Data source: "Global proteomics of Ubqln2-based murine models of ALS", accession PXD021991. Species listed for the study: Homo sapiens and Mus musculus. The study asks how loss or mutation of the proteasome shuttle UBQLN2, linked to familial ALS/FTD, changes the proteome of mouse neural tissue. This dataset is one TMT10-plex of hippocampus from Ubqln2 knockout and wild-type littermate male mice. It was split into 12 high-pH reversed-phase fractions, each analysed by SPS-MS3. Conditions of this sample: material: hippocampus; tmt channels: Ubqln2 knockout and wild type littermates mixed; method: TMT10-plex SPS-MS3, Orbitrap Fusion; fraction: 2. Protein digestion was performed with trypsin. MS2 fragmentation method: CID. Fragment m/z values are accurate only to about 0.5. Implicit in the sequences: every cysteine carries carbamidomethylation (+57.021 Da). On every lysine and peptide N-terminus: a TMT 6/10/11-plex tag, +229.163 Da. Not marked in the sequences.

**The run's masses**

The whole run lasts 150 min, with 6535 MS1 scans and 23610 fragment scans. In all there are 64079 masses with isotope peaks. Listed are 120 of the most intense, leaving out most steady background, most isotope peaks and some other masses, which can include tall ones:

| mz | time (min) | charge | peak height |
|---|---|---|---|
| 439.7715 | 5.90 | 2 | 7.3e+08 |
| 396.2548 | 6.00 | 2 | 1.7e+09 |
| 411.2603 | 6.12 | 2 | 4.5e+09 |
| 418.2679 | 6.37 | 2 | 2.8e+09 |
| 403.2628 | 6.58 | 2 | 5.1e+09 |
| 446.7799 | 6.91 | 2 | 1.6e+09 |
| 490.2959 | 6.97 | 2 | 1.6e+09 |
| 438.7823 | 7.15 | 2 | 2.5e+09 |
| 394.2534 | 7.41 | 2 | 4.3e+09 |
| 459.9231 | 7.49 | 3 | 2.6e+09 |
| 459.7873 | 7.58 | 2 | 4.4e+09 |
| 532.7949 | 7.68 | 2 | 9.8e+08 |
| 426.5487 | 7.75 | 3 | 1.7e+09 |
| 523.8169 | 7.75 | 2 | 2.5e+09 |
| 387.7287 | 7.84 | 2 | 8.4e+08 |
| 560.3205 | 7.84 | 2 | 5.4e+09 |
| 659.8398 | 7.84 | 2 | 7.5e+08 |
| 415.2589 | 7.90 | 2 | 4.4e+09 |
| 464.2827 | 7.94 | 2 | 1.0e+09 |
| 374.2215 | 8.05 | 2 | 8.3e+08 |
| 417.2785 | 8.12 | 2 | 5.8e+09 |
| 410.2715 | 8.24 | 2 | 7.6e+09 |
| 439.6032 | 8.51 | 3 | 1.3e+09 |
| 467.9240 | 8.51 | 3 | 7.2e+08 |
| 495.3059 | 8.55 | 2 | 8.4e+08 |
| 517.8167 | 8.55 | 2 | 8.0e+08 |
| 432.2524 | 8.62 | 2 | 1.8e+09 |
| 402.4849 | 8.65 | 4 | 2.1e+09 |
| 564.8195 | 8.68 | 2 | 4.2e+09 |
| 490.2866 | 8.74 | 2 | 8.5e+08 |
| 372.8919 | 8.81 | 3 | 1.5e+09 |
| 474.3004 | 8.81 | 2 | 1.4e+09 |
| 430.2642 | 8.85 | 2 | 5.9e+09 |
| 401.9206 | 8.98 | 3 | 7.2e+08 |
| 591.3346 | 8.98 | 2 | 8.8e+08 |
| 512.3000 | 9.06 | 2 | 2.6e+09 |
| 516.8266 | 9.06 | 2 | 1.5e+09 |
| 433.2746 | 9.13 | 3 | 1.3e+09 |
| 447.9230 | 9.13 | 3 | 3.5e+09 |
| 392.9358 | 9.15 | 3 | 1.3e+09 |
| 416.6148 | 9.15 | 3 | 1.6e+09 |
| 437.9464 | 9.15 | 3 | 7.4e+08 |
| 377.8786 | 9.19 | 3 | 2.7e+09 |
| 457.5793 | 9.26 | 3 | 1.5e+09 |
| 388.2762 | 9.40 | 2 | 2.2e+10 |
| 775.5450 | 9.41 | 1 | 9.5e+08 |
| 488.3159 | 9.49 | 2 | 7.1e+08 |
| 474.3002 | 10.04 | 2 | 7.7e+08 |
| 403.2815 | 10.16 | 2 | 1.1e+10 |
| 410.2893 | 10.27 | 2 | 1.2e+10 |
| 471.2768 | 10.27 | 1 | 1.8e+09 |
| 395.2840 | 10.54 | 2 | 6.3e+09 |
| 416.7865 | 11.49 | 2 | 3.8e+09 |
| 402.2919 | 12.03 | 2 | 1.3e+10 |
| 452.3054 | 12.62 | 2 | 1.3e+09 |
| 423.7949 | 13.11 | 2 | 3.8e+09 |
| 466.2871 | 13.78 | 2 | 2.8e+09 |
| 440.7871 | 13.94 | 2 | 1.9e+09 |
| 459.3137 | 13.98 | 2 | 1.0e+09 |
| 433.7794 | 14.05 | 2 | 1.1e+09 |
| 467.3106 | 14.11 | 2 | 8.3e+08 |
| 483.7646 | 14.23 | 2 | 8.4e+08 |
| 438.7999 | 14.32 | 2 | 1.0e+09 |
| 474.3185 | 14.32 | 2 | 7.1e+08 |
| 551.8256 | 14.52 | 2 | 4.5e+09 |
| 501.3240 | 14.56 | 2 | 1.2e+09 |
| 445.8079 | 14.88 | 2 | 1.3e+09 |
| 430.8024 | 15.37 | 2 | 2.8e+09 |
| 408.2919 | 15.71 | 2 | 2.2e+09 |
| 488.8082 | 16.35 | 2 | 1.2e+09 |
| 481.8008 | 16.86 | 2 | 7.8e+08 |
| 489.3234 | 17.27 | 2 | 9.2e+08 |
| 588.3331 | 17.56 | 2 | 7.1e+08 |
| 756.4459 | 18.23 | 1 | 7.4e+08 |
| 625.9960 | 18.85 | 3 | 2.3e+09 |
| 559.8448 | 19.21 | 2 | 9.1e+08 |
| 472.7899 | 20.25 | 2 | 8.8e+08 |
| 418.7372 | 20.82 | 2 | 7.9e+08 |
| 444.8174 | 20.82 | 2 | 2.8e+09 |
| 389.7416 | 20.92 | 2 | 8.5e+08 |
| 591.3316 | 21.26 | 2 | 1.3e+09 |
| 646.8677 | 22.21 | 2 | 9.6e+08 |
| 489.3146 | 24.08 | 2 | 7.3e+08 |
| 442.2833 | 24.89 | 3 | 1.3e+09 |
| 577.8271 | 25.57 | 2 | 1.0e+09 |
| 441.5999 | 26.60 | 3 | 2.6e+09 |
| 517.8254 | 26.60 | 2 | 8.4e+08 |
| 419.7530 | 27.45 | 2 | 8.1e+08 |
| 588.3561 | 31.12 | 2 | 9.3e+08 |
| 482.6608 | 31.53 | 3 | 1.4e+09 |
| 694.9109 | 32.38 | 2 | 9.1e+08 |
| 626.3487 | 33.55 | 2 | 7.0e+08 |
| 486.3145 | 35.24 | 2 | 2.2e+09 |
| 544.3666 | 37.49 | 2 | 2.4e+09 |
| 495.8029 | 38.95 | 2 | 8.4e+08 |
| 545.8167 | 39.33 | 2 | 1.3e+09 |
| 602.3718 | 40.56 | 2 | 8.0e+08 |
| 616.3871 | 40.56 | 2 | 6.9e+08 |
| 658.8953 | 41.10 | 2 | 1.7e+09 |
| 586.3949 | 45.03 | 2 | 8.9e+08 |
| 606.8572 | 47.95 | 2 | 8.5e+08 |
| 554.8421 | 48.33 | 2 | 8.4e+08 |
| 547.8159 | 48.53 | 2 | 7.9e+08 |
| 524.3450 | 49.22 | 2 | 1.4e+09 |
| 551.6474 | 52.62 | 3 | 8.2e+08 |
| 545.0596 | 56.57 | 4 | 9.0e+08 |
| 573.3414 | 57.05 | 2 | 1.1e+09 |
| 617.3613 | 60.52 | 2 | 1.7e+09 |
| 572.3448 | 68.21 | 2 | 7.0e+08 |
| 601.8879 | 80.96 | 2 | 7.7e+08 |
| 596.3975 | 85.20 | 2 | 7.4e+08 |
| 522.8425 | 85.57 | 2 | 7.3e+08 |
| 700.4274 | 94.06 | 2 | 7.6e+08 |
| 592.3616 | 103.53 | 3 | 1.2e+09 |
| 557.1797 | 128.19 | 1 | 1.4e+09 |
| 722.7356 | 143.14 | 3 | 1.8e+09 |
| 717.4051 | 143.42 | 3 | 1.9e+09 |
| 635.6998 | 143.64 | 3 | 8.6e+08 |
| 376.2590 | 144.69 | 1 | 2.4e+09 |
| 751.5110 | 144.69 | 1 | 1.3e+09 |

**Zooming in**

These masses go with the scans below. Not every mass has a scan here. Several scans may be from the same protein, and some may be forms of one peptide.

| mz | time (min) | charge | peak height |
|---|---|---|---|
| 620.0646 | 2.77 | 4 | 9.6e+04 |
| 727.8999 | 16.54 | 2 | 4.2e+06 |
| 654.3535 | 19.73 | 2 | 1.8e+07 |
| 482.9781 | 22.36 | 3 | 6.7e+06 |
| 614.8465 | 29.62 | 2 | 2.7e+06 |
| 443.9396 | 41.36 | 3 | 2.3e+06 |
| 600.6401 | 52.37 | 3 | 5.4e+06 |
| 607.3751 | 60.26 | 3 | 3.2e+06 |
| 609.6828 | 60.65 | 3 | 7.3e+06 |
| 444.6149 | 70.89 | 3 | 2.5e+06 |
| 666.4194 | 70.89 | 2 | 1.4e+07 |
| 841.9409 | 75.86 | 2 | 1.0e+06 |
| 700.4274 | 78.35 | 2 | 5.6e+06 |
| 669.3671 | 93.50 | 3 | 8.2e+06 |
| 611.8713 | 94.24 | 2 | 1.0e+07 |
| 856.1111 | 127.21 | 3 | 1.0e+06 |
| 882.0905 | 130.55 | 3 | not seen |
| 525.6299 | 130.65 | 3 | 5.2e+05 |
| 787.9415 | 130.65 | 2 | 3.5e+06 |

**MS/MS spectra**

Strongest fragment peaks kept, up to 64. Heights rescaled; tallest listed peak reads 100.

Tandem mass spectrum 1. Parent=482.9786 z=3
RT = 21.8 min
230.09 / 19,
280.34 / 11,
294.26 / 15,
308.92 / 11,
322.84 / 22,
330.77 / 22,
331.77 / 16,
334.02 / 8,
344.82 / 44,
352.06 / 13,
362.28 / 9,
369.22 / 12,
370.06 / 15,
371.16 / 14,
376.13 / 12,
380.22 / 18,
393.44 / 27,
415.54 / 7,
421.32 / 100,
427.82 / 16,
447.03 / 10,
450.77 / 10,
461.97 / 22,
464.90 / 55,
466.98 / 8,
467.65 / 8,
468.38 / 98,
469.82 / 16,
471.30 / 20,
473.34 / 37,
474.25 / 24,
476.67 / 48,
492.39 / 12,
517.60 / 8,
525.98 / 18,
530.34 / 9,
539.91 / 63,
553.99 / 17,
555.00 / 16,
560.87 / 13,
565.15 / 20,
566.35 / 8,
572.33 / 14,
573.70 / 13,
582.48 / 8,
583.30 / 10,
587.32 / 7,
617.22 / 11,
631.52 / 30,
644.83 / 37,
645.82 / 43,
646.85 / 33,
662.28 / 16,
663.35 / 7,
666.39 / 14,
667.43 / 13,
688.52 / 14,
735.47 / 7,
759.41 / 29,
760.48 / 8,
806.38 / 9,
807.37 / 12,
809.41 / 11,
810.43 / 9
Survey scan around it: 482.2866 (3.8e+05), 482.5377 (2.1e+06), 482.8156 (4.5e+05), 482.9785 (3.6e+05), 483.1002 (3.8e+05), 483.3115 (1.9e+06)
Annotated peaks:
mz,ion
468.38,y4
539.91,b6++
344.82,b2++
759.41,y7
393.44,b3++
565.15,y5
380.22,y7++
662.28,y6
294.26,b1++
688.52,b2
369.22,y3
760.48,y7 iso1
566.35,y5 iso1
587.32,b1
663.35,y6 iso1
Rank 1: KTPPPVPPR - high
From: Disks large-associated protein 1 (Dlgap1, Q9D415) (or a close relative)

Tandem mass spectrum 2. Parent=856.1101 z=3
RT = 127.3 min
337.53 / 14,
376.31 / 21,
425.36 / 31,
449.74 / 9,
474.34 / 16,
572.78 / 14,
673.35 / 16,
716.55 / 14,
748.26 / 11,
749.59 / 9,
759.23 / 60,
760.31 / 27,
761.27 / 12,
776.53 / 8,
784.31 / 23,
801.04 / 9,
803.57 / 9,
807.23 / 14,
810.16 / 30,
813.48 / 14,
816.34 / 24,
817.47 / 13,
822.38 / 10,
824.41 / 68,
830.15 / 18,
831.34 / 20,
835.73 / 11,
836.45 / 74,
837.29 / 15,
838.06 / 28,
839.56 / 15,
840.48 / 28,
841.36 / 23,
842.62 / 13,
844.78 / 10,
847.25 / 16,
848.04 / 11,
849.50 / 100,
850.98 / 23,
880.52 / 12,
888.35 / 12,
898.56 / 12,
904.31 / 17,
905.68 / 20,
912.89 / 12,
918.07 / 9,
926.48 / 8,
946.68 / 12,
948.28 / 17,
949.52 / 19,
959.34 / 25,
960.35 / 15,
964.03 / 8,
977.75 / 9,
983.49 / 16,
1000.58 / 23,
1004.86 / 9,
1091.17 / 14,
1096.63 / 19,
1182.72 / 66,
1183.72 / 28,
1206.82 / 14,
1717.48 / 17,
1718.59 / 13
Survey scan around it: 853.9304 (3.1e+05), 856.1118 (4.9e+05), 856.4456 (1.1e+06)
Annotated peaks:
mz,ion
849.50,y5
759.23,b5
425.36,y5++
810.16,b13++
760.31,b5 iso1
816.34,b6
1000.58,b8
784.31,y11++
376.31,y1
904.31,y14++
983.49,b8-NH3
817.47,b6 iso1
801.04,b13-H2O++
Rank 1: CANALGPSPYGDWVPFQTK - high
From: Tyrosine-protein kinase receptor TYRO3 (Tyro3, P55144)

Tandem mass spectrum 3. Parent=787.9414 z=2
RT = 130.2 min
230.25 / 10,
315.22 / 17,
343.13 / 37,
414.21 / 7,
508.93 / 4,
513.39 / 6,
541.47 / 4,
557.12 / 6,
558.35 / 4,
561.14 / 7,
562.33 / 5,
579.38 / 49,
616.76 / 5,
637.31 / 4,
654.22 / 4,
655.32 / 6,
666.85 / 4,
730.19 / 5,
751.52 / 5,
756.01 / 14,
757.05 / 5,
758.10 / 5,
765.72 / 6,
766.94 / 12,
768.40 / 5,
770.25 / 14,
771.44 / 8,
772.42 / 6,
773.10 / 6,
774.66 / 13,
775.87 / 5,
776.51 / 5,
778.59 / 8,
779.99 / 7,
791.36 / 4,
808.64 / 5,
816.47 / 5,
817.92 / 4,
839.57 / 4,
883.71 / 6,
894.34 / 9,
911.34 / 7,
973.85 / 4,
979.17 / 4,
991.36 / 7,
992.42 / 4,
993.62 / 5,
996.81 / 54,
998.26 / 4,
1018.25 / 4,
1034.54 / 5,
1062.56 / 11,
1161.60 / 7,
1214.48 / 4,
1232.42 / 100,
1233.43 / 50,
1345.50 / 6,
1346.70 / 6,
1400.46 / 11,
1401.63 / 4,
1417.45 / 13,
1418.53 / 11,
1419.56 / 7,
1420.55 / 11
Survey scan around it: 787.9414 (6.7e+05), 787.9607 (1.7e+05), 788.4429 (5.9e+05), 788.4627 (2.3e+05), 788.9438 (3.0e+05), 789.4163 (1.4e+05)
Annotated peaks:
mz,ion
1232.42,y10
996.81,b7
1233.43,y10 iso1
579.38,y4
343.13,b1
315.22,a1
1400.46,b10
561.14,y4-H2O
655.32,b4
513.39,a3
1034.54,y8
768.40,b5
616.76,y10++
1214.48,y10-H2O
637.31,b4-H2O
1401.63,b10 iso1
Rank 1: LPTNLLDQFER - very high
From: Disks large-associated protein 1 (Dlgap1, Q9D415)

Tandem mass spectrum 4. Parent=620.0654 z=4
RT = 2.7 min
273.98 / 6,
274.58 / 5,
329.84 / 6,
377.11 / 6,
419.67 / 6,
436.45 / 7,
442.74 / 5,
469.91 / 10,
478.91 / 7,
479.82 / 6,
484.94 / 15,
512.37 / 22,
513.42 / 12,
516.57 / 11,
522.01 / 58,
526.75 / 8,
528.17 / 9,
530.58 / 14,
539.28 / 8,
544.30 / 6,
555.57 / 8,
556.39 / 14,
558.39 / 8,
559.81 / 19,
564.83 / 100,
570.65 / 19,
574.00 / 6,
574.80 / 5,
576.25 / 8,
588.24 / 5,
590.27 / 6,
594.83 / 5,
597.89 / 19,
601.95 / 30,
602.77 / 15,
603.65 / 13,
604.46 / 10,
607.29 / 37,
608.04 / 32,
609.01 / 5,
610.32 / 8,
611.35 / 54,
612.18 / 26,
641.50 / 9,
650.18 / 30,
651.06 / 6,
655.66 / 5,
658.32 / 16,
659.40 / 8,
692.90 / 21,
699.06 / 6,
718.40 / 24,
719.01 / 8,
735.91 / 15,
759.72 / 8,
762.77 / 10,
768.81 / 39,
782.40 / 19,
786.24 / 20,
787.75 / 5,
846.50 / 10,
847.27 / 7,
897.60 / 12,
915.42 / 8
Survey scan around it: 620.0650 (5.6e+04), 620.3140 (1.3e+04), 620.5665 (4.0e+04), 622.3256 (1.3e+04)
Annotated peaks:
mz,ion
564.83,y13+++ or b11+++
607.29,b12+++
650.18,y10++ or b13+++
718.40,b9++
692.90,b14+++
786.24,y6 or b4
782.40,y12++ or b10++
658.32,y5
846.50,y13++ or b11++
659.40,y5 iso1
590.27,b7++
273.98,y2
Rank 1: QYQHQHQQQQQQQQQVR - very high
From: Kelch-like protein 8 (Klhl8, P59280)

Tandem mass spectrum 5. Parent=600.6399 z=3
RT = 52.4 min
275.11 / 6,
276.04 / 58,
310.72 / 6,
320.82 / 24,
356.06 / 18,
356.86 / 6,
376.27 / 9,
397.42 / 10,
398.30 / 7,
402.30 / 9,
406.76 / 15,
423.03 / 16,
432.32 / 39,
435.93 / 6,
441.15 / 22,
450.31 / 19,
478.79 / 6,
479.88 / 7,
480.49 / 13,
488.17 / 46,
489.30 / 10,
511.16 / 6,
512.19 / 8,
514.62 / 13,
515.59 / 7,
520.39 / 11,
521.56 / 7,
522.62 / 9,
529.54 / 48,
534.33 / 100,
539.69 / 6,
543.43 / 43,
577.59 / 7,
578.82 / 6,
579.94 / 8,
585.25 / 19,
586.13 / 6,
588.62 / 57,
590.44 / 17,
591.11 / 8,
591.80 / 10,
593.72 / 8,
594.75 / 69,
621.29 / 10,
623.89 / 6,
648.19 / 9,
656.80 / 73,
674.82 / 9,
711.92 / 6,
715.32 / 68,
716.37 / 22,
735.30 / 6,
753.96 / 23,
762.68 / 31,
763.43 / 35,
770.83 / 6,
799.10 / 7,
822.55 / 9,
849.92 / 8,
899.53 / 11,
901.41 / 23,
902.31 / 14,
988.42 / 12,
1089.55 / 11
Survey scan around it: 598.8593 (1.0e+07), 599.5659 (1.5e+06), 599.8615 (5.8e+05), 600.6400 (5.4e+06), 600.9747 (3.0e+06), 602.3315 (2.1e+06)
Annotated peaks:
mz,ion
534.33,b7-H2O++
656.80,b9++
594.75,p-H2O+++
715.32,y6
276.04,y2
488.17,y4
543.43,b7++
762.68,b11++
320.82,b3++
753.96,b11-H2O++
901.41,y7
441.15,b6-H2O++
716.37,y6 iso1
585.25,y5-NH3
450.31,b6++
356.06,b4++
406.76,b5++
902.31,y7 iso1
988.42,y8
1089.55,y9
899.53,b6
489.30,y4 iso1
586.13,y5-NH3 iso1
Rank 1: IHCATSWINPDTR - very high
From: Mitogen-activated protein kinase kinase kinase kinase 3 (Map4k3, Q99JP0)

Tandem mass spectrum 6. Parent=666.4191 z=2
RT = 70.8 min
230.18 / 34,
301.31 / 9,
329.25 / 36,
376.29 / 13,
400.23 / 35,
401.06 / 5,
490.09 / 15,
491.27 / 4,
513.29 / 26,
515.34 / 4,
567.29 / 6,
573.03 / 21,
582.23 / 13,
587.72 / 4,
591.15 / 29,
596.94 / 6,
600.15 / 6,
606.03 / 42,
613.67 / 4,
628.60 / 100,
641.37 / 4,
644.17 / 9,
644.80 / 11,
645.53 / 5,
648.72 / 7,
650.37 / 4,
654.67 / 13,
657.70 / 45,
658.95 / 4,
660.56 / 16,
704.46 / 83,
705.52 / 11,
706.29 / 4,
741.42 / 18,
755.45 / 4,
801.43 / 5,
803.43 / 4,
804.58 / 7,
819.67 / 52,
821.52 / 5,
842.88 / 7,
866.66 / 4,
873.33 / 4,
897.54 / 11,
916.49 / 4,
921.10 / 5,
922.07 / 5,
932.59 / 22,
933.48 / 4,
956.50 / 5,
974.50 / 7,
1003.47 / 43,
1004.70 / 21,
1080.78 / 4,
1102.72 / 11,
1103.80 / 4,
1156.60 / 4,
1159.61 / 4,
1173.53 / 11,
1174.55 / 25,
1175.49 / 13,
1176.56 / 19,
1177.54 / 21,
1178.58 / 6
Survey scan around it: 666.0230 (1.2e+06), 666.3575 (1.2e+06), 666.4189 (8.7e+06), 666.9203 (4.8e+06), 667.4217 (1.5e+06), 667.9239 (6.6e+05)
Annotated peaks:
mz,ion
628.60,b4
704.46,y4
819.67,y5
657.70,p-H2O++
1003.47,y7
329.25,b1
400.23,b2
591.15,y3
513.29,b3
932.59,y6
741.42,b5
490.09,y2
376.29,y1
705.52,y4 iso1
301.31,a1
401.06,b2 iso1
801.43,y5-H2O
956.50,b7
491.27,y2 iso1
933.48,y6 iso1
Rank 1: VAIDLTNK - very high
From: Platelet-activating factor acetylhydrolase (Pla2g7, Q60963)

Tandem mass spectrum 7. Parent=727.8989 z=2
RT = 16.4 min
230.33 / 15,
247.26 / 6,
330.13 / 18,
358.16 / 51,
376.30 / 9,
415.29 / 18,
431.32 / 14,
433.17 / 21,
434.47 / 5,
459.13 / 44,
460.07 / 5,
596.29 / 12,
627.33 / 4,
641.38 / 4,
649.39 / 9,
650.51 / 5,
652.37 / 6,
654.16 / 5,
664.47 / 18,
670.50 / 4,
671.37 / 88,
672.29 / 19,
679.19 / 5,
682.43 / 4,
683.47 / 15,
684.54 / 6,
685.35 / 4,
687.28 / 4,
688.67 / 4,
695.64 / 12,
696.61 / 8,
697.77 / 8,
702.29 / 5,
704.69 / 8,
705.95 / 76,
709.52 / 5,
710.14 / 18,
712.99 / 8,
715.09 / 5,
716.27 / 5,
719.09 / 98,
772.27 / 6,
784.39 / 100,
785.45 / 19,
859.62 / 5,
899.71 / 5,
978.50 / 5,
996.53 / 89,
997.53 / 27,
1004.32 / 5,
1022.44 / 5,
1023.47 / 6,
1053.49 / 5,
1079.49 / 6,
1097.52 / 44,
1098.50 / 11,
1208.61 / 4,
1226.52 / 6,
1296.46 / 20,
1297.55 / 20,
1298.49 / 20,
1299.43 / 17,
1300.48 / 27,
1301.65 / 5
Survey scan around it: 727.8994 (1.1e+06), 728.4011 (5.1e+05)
Annotated peaks:
mz,ion
784.39,y5
719.09,p-H2O++
996.53,y7
671.37,b4
358.16,b1
459.13,b2
1097.52,y8
997.53,y7 iso1
433.17,y2
785.45,y5 iso1
672.29,b4 iso1
415.29,y2-H2O
330.13,a1
683.47,y4
431.32,a2
596.29,y3
1098.50,y8 iso1
376.30,y1
684.54,y4 iso1
772.27,b5
1022.44,b7
460.07,b2 iso1
1004.32,b7-H2O
978.50,y7-H2O
654.16,b4-NH3
Rank 1: QTPDTSYGK - very high
From: F-BAR and double SH3 domains protein 2 (Fchsd2, Q3USJ8)

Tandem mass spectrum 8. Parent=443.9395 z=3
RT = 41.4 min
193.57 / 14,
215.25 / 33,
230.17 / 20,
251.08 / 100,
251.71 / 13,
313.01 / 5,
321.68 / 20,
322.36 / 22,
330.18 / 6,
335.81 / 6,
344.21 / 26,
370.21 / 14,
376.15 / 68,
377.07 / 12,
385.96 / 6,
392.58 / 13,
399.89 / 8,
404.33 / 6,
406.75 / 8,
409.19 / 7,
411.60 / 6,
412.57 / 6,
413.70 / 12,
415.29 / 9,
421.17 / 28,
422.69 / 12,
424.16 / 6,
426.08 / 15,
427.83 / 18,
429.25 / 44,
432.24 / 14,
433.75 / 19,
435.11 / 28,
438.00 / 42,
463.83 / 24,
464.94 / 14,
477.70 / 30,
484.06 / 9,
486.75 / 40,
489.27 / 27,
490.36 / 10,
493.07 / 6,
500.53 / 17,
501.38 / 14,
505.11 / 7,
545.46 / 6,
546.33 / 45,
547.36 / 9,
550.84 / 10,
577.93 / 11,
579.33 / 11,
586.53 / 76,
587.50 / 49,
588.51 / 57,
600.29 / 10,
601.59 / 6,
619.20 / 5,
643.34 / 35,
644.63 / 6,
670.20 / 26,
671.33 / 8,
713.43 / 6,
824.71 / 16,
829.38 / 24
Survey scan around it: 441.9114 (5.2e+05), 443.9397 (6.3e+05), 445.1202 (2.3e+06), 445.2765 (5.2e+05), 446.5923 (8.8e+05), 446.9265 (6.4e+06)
Annotated peaks:
mz,ion
251.08,b2++
376.15,y1
546.33,y3
438.00,p-H2O+++
643.34,y4
477.70,b6++
421.17,b5++
489.27,y2
344.21,b3++
829.38,y5
322.36,y4++
193.57,b1++
392.58,b4++
377.07,y1 iso1
490.36,y2 iso1
415.29,y5++
547.36,y3 iso1
Rank 1: RDWPGIK - very high
From: F-BAR and double SH3 domains protein 2 (Fchsd2, Q3USJ8)

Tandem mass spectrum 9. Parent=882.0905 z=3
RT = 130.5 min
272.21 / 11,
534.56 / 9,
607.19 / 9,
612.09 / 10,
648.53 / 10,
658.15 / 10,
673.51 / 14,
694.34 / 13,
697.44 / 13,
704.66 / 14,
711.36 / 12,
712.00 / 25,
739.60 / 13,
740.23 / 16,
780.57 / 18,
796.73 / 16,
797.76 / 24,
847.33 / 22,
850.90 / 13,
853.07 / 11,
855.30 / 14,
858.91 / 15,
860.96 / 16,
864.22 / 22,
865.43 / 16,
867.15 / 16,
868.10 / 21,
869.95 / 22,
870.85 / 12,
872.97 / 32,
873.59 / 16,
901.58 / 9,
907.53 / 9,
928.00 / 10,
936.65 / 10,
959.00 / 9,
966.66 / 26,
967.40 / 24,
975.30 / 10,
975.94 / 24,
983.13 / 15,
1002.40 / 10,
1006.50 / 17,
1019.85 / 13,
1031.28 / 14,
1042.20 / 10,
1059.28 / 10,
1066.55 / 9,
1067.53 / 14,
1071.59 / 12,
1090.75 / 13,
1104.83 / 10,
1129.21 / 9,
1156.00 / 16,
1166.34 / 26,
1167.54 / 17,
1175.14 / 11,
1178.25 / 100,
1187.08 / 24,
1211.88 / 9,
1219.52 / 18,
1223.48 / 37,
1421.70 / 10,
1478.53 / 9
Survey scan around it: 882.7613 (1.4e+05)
Annotated peaks:
mz,ion
1178.25,b20-H2O++
1223.48,b9
1166.34,b8
975.94,b16++
1187.08,b20++
1167.54,b8 iso1
740.23,y14++
1067.53,b7
694.34,y6
711.36,y13++
272.21,y2
1421.70,y13
975.30,y9
607.19,y5
907.53,b6
1478.53,y14
Rank 1: N[+0.9840]SFQAECVGPFSDPLASSTFPR - moderate or NSFQ[+0.9840]AECVGPFSDPLASSTFPR - very low
The peaks do not settle the modification site.
From: Disks large-associated protein 1 (Dlgap1, Q9D415)

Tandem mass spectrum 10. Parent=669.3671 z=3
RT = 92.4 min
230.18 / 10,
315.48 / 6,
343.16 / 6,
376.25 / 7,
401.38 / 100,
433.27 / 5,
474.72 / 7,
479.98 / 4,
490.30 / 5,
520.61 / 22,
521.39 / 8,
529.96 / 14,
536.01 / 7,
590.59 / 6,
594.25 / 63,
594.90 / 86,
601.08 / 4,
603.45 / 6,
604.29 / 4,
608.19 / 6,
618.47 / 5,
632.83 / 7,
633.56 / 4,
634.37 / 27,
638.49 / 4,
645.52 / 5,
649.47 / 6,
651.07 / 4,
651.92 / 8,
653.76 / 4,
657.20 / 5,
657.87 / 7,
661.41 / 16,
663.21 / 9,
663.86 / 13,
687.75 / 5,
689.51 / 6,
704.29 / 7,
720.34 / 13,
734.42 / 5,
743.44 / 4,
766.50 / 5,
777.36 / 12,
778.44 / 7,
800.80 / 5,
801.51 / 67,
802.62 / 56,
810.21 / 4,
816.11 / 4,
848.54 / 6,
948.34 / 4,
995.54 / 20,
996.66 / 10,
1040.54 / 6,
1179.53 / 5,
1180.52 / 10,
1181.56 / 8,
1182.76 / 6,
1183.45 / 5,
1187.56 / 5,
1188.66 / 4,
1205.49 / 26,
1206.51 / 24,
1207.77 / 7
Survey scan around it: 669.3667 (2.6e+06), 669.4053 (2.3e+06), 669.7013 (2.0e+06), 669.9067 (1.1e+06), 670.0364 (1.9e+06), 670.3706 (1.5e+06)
Annotated peaks:
mz,ion
401.38,y6++
801.51,y6
594.25,b9-H2O++
1205.49,b9
1206.51,b9 iso1
520.61,b8-H2O++ or y3
529.96,b8++
651.92,b10++
704.29,y5
474.72,y7++
376.25,y1
603.45,b9++
1040.54,b8-H2O
1187.56,b9-H2O
433.27,y2
1188.66,b9-H2O iso1
Rank 1: ADEVEALTFPPSSGK - high
From: Striatin (Strn, O55106)

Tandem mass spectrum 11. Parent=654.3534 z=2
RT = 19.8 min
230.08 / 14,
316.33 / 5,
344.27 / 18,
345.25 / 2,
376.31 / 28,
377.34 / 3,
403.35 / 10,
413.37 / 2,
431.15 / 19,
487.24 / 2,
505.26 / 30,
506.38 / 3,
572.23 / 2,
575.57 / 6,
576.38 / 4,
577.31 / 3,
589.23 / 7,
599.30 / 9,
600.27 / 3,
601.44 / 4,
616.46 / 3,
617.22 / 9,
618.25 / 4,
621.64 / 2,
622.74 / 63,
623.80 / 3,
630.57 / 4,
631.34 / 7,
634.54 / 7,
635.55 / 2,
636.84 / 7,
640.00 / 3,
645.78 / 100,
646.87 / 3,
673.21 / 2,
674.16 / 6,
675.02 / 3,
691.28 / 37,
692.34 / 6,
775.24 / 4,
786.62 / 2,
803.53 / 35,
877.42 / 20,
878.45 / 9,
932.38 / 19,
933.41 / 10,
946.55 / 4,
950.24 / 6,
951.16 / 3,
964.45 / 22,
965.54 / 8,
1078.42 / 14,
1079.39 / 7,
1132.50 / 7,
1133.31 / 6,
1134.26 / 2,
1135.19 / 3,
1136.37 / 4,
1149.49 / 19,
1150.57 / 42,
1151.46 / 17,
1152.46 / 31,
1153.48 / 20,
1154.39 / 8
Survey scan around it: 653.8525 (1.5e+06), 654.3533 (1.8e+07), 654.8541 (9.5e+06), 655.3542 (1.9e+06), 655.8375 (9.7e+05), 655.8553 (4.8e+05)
Annotated peaks:
mz,ion
645.78,p-H2O++
691.28,y4
803.53,b5
505.26,y2
376.31,y1
964.45,y6
877.42,y5
431.15,b2
932.38,b6
344.27,b1
933.41,b6 iso1
403.35,a2
617.22,b3
599.30,b3-H2O
878.45,y5 iso1
965.54,y6 iso1
589.23,a3
692.34,y4 iso1
618.25,b3 iso1
946.55,y6-H2O
377.34,y1 iso1
506.38,y2 iso1
413.37,b2-H2O
487.24,y2-H2O
Rank 1: NSWGEEK - very high
From: Junctophilin-3 (Jph3, Q9ET77)

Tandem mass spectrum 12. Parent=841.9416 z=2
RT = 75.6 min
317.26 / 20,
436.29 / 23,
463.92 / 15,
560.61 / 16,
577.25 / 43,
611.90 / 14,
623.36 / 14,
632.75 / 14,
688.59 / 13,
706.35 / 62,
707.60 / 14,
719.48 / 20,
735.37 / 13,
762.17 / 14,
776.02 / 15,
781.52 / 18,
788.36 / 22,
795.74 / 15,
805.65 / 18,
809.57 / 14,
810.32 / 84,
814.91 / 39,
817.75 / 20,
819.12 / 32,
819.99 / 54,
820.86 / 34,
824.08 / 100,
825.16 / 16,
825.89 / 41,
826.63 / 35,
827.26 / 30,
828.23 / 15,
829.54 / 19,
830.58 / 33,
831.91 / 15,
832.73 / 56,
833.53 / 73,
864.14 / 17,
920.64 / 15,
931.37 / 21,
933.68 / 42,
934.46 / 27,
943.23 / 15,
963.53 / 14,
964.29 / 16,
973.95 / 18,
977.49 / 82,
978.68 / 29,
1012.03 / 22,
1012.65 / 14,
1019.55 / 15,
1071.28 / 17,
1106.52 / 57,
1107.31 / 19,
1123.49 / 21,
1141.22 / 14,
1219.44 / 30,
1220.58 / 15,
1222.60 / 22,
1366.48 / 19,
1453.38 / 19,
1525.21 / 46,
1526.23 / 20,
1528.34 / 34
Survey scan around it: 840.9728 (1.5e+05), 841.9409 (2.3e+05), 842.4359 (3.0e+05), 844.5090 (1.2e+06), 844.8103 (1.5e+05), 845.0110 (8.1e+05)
Annotated peaks:
mz,ion
977.49,y9
706.35,b4
1106.52,y10
832.73,p-H2O++
577.25,b3
819.12,y7
1219.44,y11
978.68,y9 iso1
436.29,a2
1222.60,b9
1123.49,b8
317.26,b1
1366.48,y12
920.64,y8
1220.58,y11 iso1
735.37,a5
Rank 1: SFLEGTMQVAQSR - very high
From: F-BAR and double SH3 domains protein 2 (Fchsd2, Q3USJ8)

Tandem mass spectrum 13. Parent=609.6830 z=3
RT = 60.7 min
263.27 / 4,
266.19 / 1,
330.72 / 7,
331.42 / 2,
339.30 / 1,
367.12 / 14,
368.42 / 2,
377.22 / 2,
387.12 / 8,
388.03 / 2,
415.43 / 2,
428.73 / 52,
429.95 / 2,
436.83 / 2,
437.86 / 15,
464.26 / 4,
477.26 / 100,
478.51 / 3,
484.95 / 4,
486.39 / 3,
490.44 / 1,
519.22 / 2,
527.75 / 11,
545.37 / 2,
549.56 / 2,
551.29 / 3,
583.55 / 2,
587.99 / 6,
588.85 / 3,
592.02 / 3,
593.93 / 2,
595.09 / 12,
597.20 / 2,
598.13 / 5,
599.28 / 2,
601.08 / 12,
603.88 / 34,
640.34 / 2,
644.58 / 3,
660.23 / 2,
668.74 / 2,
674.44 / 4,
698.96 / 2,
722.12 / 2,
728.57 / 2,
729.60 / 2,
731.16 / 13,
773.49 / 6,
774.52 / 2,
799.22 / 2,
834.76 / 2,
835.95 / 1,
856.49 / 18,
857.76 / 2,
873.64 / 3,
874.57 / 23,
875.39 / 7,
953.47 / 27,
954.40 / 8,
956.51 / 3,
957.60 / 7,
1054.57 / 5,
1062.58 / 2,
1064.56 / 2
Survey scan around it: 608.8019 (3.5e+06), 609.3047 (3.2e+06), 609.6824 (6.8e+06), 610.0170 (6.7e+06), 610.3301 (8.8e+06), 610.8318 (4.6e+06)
Annotated peaks:
mz,ion
477.26,y8++
428.73,y7++
603.88,p-H2O+++
953.47,y8
874.57,b6
856.49,y7
437.86,b6++
367.12,b1
731.16,y13++
527.75,y9++
954.40,y8 iso1
875.39,b6 iso1
330.72,b4++
773.49,b5
1054.57,y9
464.26,b2
486.39,b7++
774.52,b5 iso1
Rank 1: HPPVLTPPDQEVIR - very high
From: Isoform Beta-II of Protein kinase C beta type (Prkcb, P68404-2) (or a close relative)

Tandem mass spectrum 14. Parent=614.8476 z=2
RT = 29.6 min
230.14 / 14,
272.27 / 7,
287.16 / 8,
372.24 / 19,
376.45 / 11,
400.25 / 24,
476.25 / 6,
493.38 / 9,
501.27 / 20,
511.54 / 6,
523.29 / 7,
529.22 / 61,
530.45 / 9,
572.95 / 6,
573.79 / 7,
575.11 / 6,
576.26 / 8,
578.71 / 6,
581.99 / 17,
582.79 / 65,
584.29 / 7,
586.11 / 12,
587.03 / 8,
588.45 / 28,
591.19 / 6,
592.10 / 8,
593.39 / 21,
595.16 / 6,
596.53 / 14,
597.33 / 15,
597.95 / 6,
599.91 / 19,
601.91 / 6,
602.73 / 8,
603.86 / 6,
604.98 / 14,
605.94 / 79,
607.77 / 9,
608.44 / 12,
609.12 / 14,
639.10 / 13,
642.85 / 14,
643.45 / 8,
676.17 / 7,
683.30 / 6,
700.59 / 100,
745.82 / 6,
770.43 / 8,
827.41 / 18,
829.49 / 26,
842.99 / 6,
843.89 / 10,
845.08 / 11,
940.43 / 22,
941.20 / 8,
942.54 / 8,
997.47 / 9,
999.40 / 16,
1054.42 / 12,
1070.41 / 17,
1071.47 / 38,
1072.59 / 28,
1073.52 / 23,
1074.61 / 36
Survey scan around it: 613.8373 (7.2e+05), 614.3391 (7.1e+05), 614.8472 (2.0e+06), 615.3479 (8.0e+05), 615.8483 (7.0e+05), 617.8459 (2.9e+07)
Annotated peaks:
mz,ion
700.59,y8
605.94,p-H2O++
529.22,b3
829.49,y9
400.25,b2
940.43,b8
501.27,a3
372.24,a2
827.41,b7
230.14,y5++
1054.42,b10
586.11,b4
997.47,b9
287.16,b1
643.45,y7
942.54,y10
770.43,b6
Rank 1: GLEGPSGLGGR - very high
From: Protein turtle homolog B (Igsf9b, E9PZ19)

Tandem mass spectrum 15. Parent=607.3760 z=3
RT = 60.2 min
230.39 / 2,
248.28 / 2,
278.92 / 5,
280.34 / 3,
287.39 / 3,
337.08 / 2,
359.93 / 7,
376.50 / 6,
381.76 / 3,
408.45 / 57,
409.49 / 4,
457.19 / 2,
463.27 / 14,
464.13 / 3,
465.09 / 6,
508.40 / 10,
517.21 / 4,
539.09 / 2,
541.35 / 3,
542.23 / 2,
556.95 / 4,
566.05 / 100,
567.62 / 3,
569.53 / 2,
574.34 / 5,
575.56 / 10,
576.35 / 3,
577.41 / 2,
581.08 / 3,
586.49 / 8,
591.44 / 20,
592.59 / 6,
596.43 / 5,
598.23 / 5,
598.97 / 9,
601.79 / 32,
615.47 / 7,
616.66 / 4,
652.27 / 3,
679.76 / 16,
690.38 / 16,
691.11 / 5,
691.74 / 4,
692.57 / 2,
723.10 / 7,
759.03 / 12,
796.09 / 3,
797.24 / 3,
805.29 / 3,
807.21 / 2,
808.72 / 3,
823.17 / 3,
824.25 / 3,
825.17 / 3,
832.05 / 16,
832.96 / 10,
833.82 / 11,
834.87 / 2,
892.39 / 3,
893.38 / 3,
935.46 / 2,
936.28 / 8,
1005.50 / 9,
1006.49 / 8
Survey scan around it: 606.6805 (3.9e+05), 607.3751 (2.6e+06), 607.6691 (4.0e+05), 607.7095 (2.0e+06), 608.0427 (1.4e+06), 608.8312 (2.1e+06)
Annotated peaks:
mz,ion
566.05,b6++
408.45,b3++
591.44,y3
679.76,b8++
690.38,y4
463.27,y2
508.40,b5++
1005.50,y7
615.47,b7++
592.59,y3 iso1
574.34,y3-NH3
464.13,y2 iso1
892.39,y6
Rank 1: KLDLSN[+0.9840]VQSK - very high
From: Microtubule-associated protein tau (Mapt, P10637)

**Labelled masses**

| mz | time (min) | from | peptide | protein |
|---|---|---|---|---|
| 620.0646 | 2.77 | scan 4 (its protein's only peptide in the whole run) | QYQHQHQQQQQQQQQVR | Klhl8 (rests on one peptide) |
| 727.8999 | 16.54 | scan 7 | QTPDTSYGK | Fchsd2 |
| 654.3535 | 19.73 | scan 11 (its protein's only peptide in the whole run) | NSWGEEK | Jph3 (rests on one peptide) |
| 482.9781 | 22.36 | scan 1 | KTPPPVPPR | Dlgap1 (or a close relative) |
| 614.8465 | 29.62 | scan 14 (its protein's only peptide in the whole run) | GLEGPSGLGGR | Igsf9b (rests on one peptide) |
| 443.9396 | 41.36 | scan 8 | RDWPGIK | Fchsd2 |
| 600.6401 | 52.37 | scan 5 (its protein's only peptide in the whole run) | IHCATSWINPDTR | Map4k3 (rests on one peptide) |
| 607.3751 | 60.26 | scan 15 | KLDLSN[+0.9840]VQSK | Mapt |
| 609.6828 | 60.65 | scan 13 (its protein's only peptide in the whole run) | HPPVLTPPDQEVIR | Prkcb (or a close relative) (rests on one peptide) |
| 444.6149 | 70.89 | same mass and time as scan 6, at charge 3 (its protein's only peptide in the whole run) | VAIDLTNK | Pla2g7 (rests on one peptide) |
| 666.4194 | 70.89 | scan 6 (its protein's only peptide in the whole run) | VAIDLTNK | Pla2g7 (rests on one peptide) |
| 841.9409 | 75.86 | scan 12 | SFLEGTMQVAQSR | Fchsd2 |
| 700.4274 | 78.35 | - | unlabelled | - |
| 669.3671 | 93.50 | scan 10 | ADEVEALTFPPSSGK | Strn |
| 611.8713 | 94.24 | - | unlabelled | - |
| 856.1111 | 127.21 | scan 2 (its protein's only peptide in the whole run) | CANALGPSPYGDWVPFQTK | Tyro3 (rests on one peptide) |
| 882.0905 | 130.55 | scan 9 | N[+0.9840]SFQAECVGPFSDPLASSTFPR (site uncertain) | Dlgap1 |
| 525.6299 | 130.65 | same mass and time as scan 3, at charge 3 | LPTNLLDQFER | Dlgap1 |
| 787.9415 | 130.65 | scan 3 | LPTNLLDQFER | Dlgap1 |

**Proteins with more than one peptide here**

- Scans 1, 3 and 9: 3 peptides of Disks large-associated protein 1 (Dlgap1, Q9D415). These scans cover residues 51-72, 99-109 and 556-564 of its 992 residues. 1 of the peptides could also come from a close relative.
- Scans 7, 8 and 12: 3 peptides of F-BAR and double SH3 domains protein 2 (Fchsd2, Q3USJ8). These scans cover residues 67-73, 89-101 and 702-710 of its 740 residues.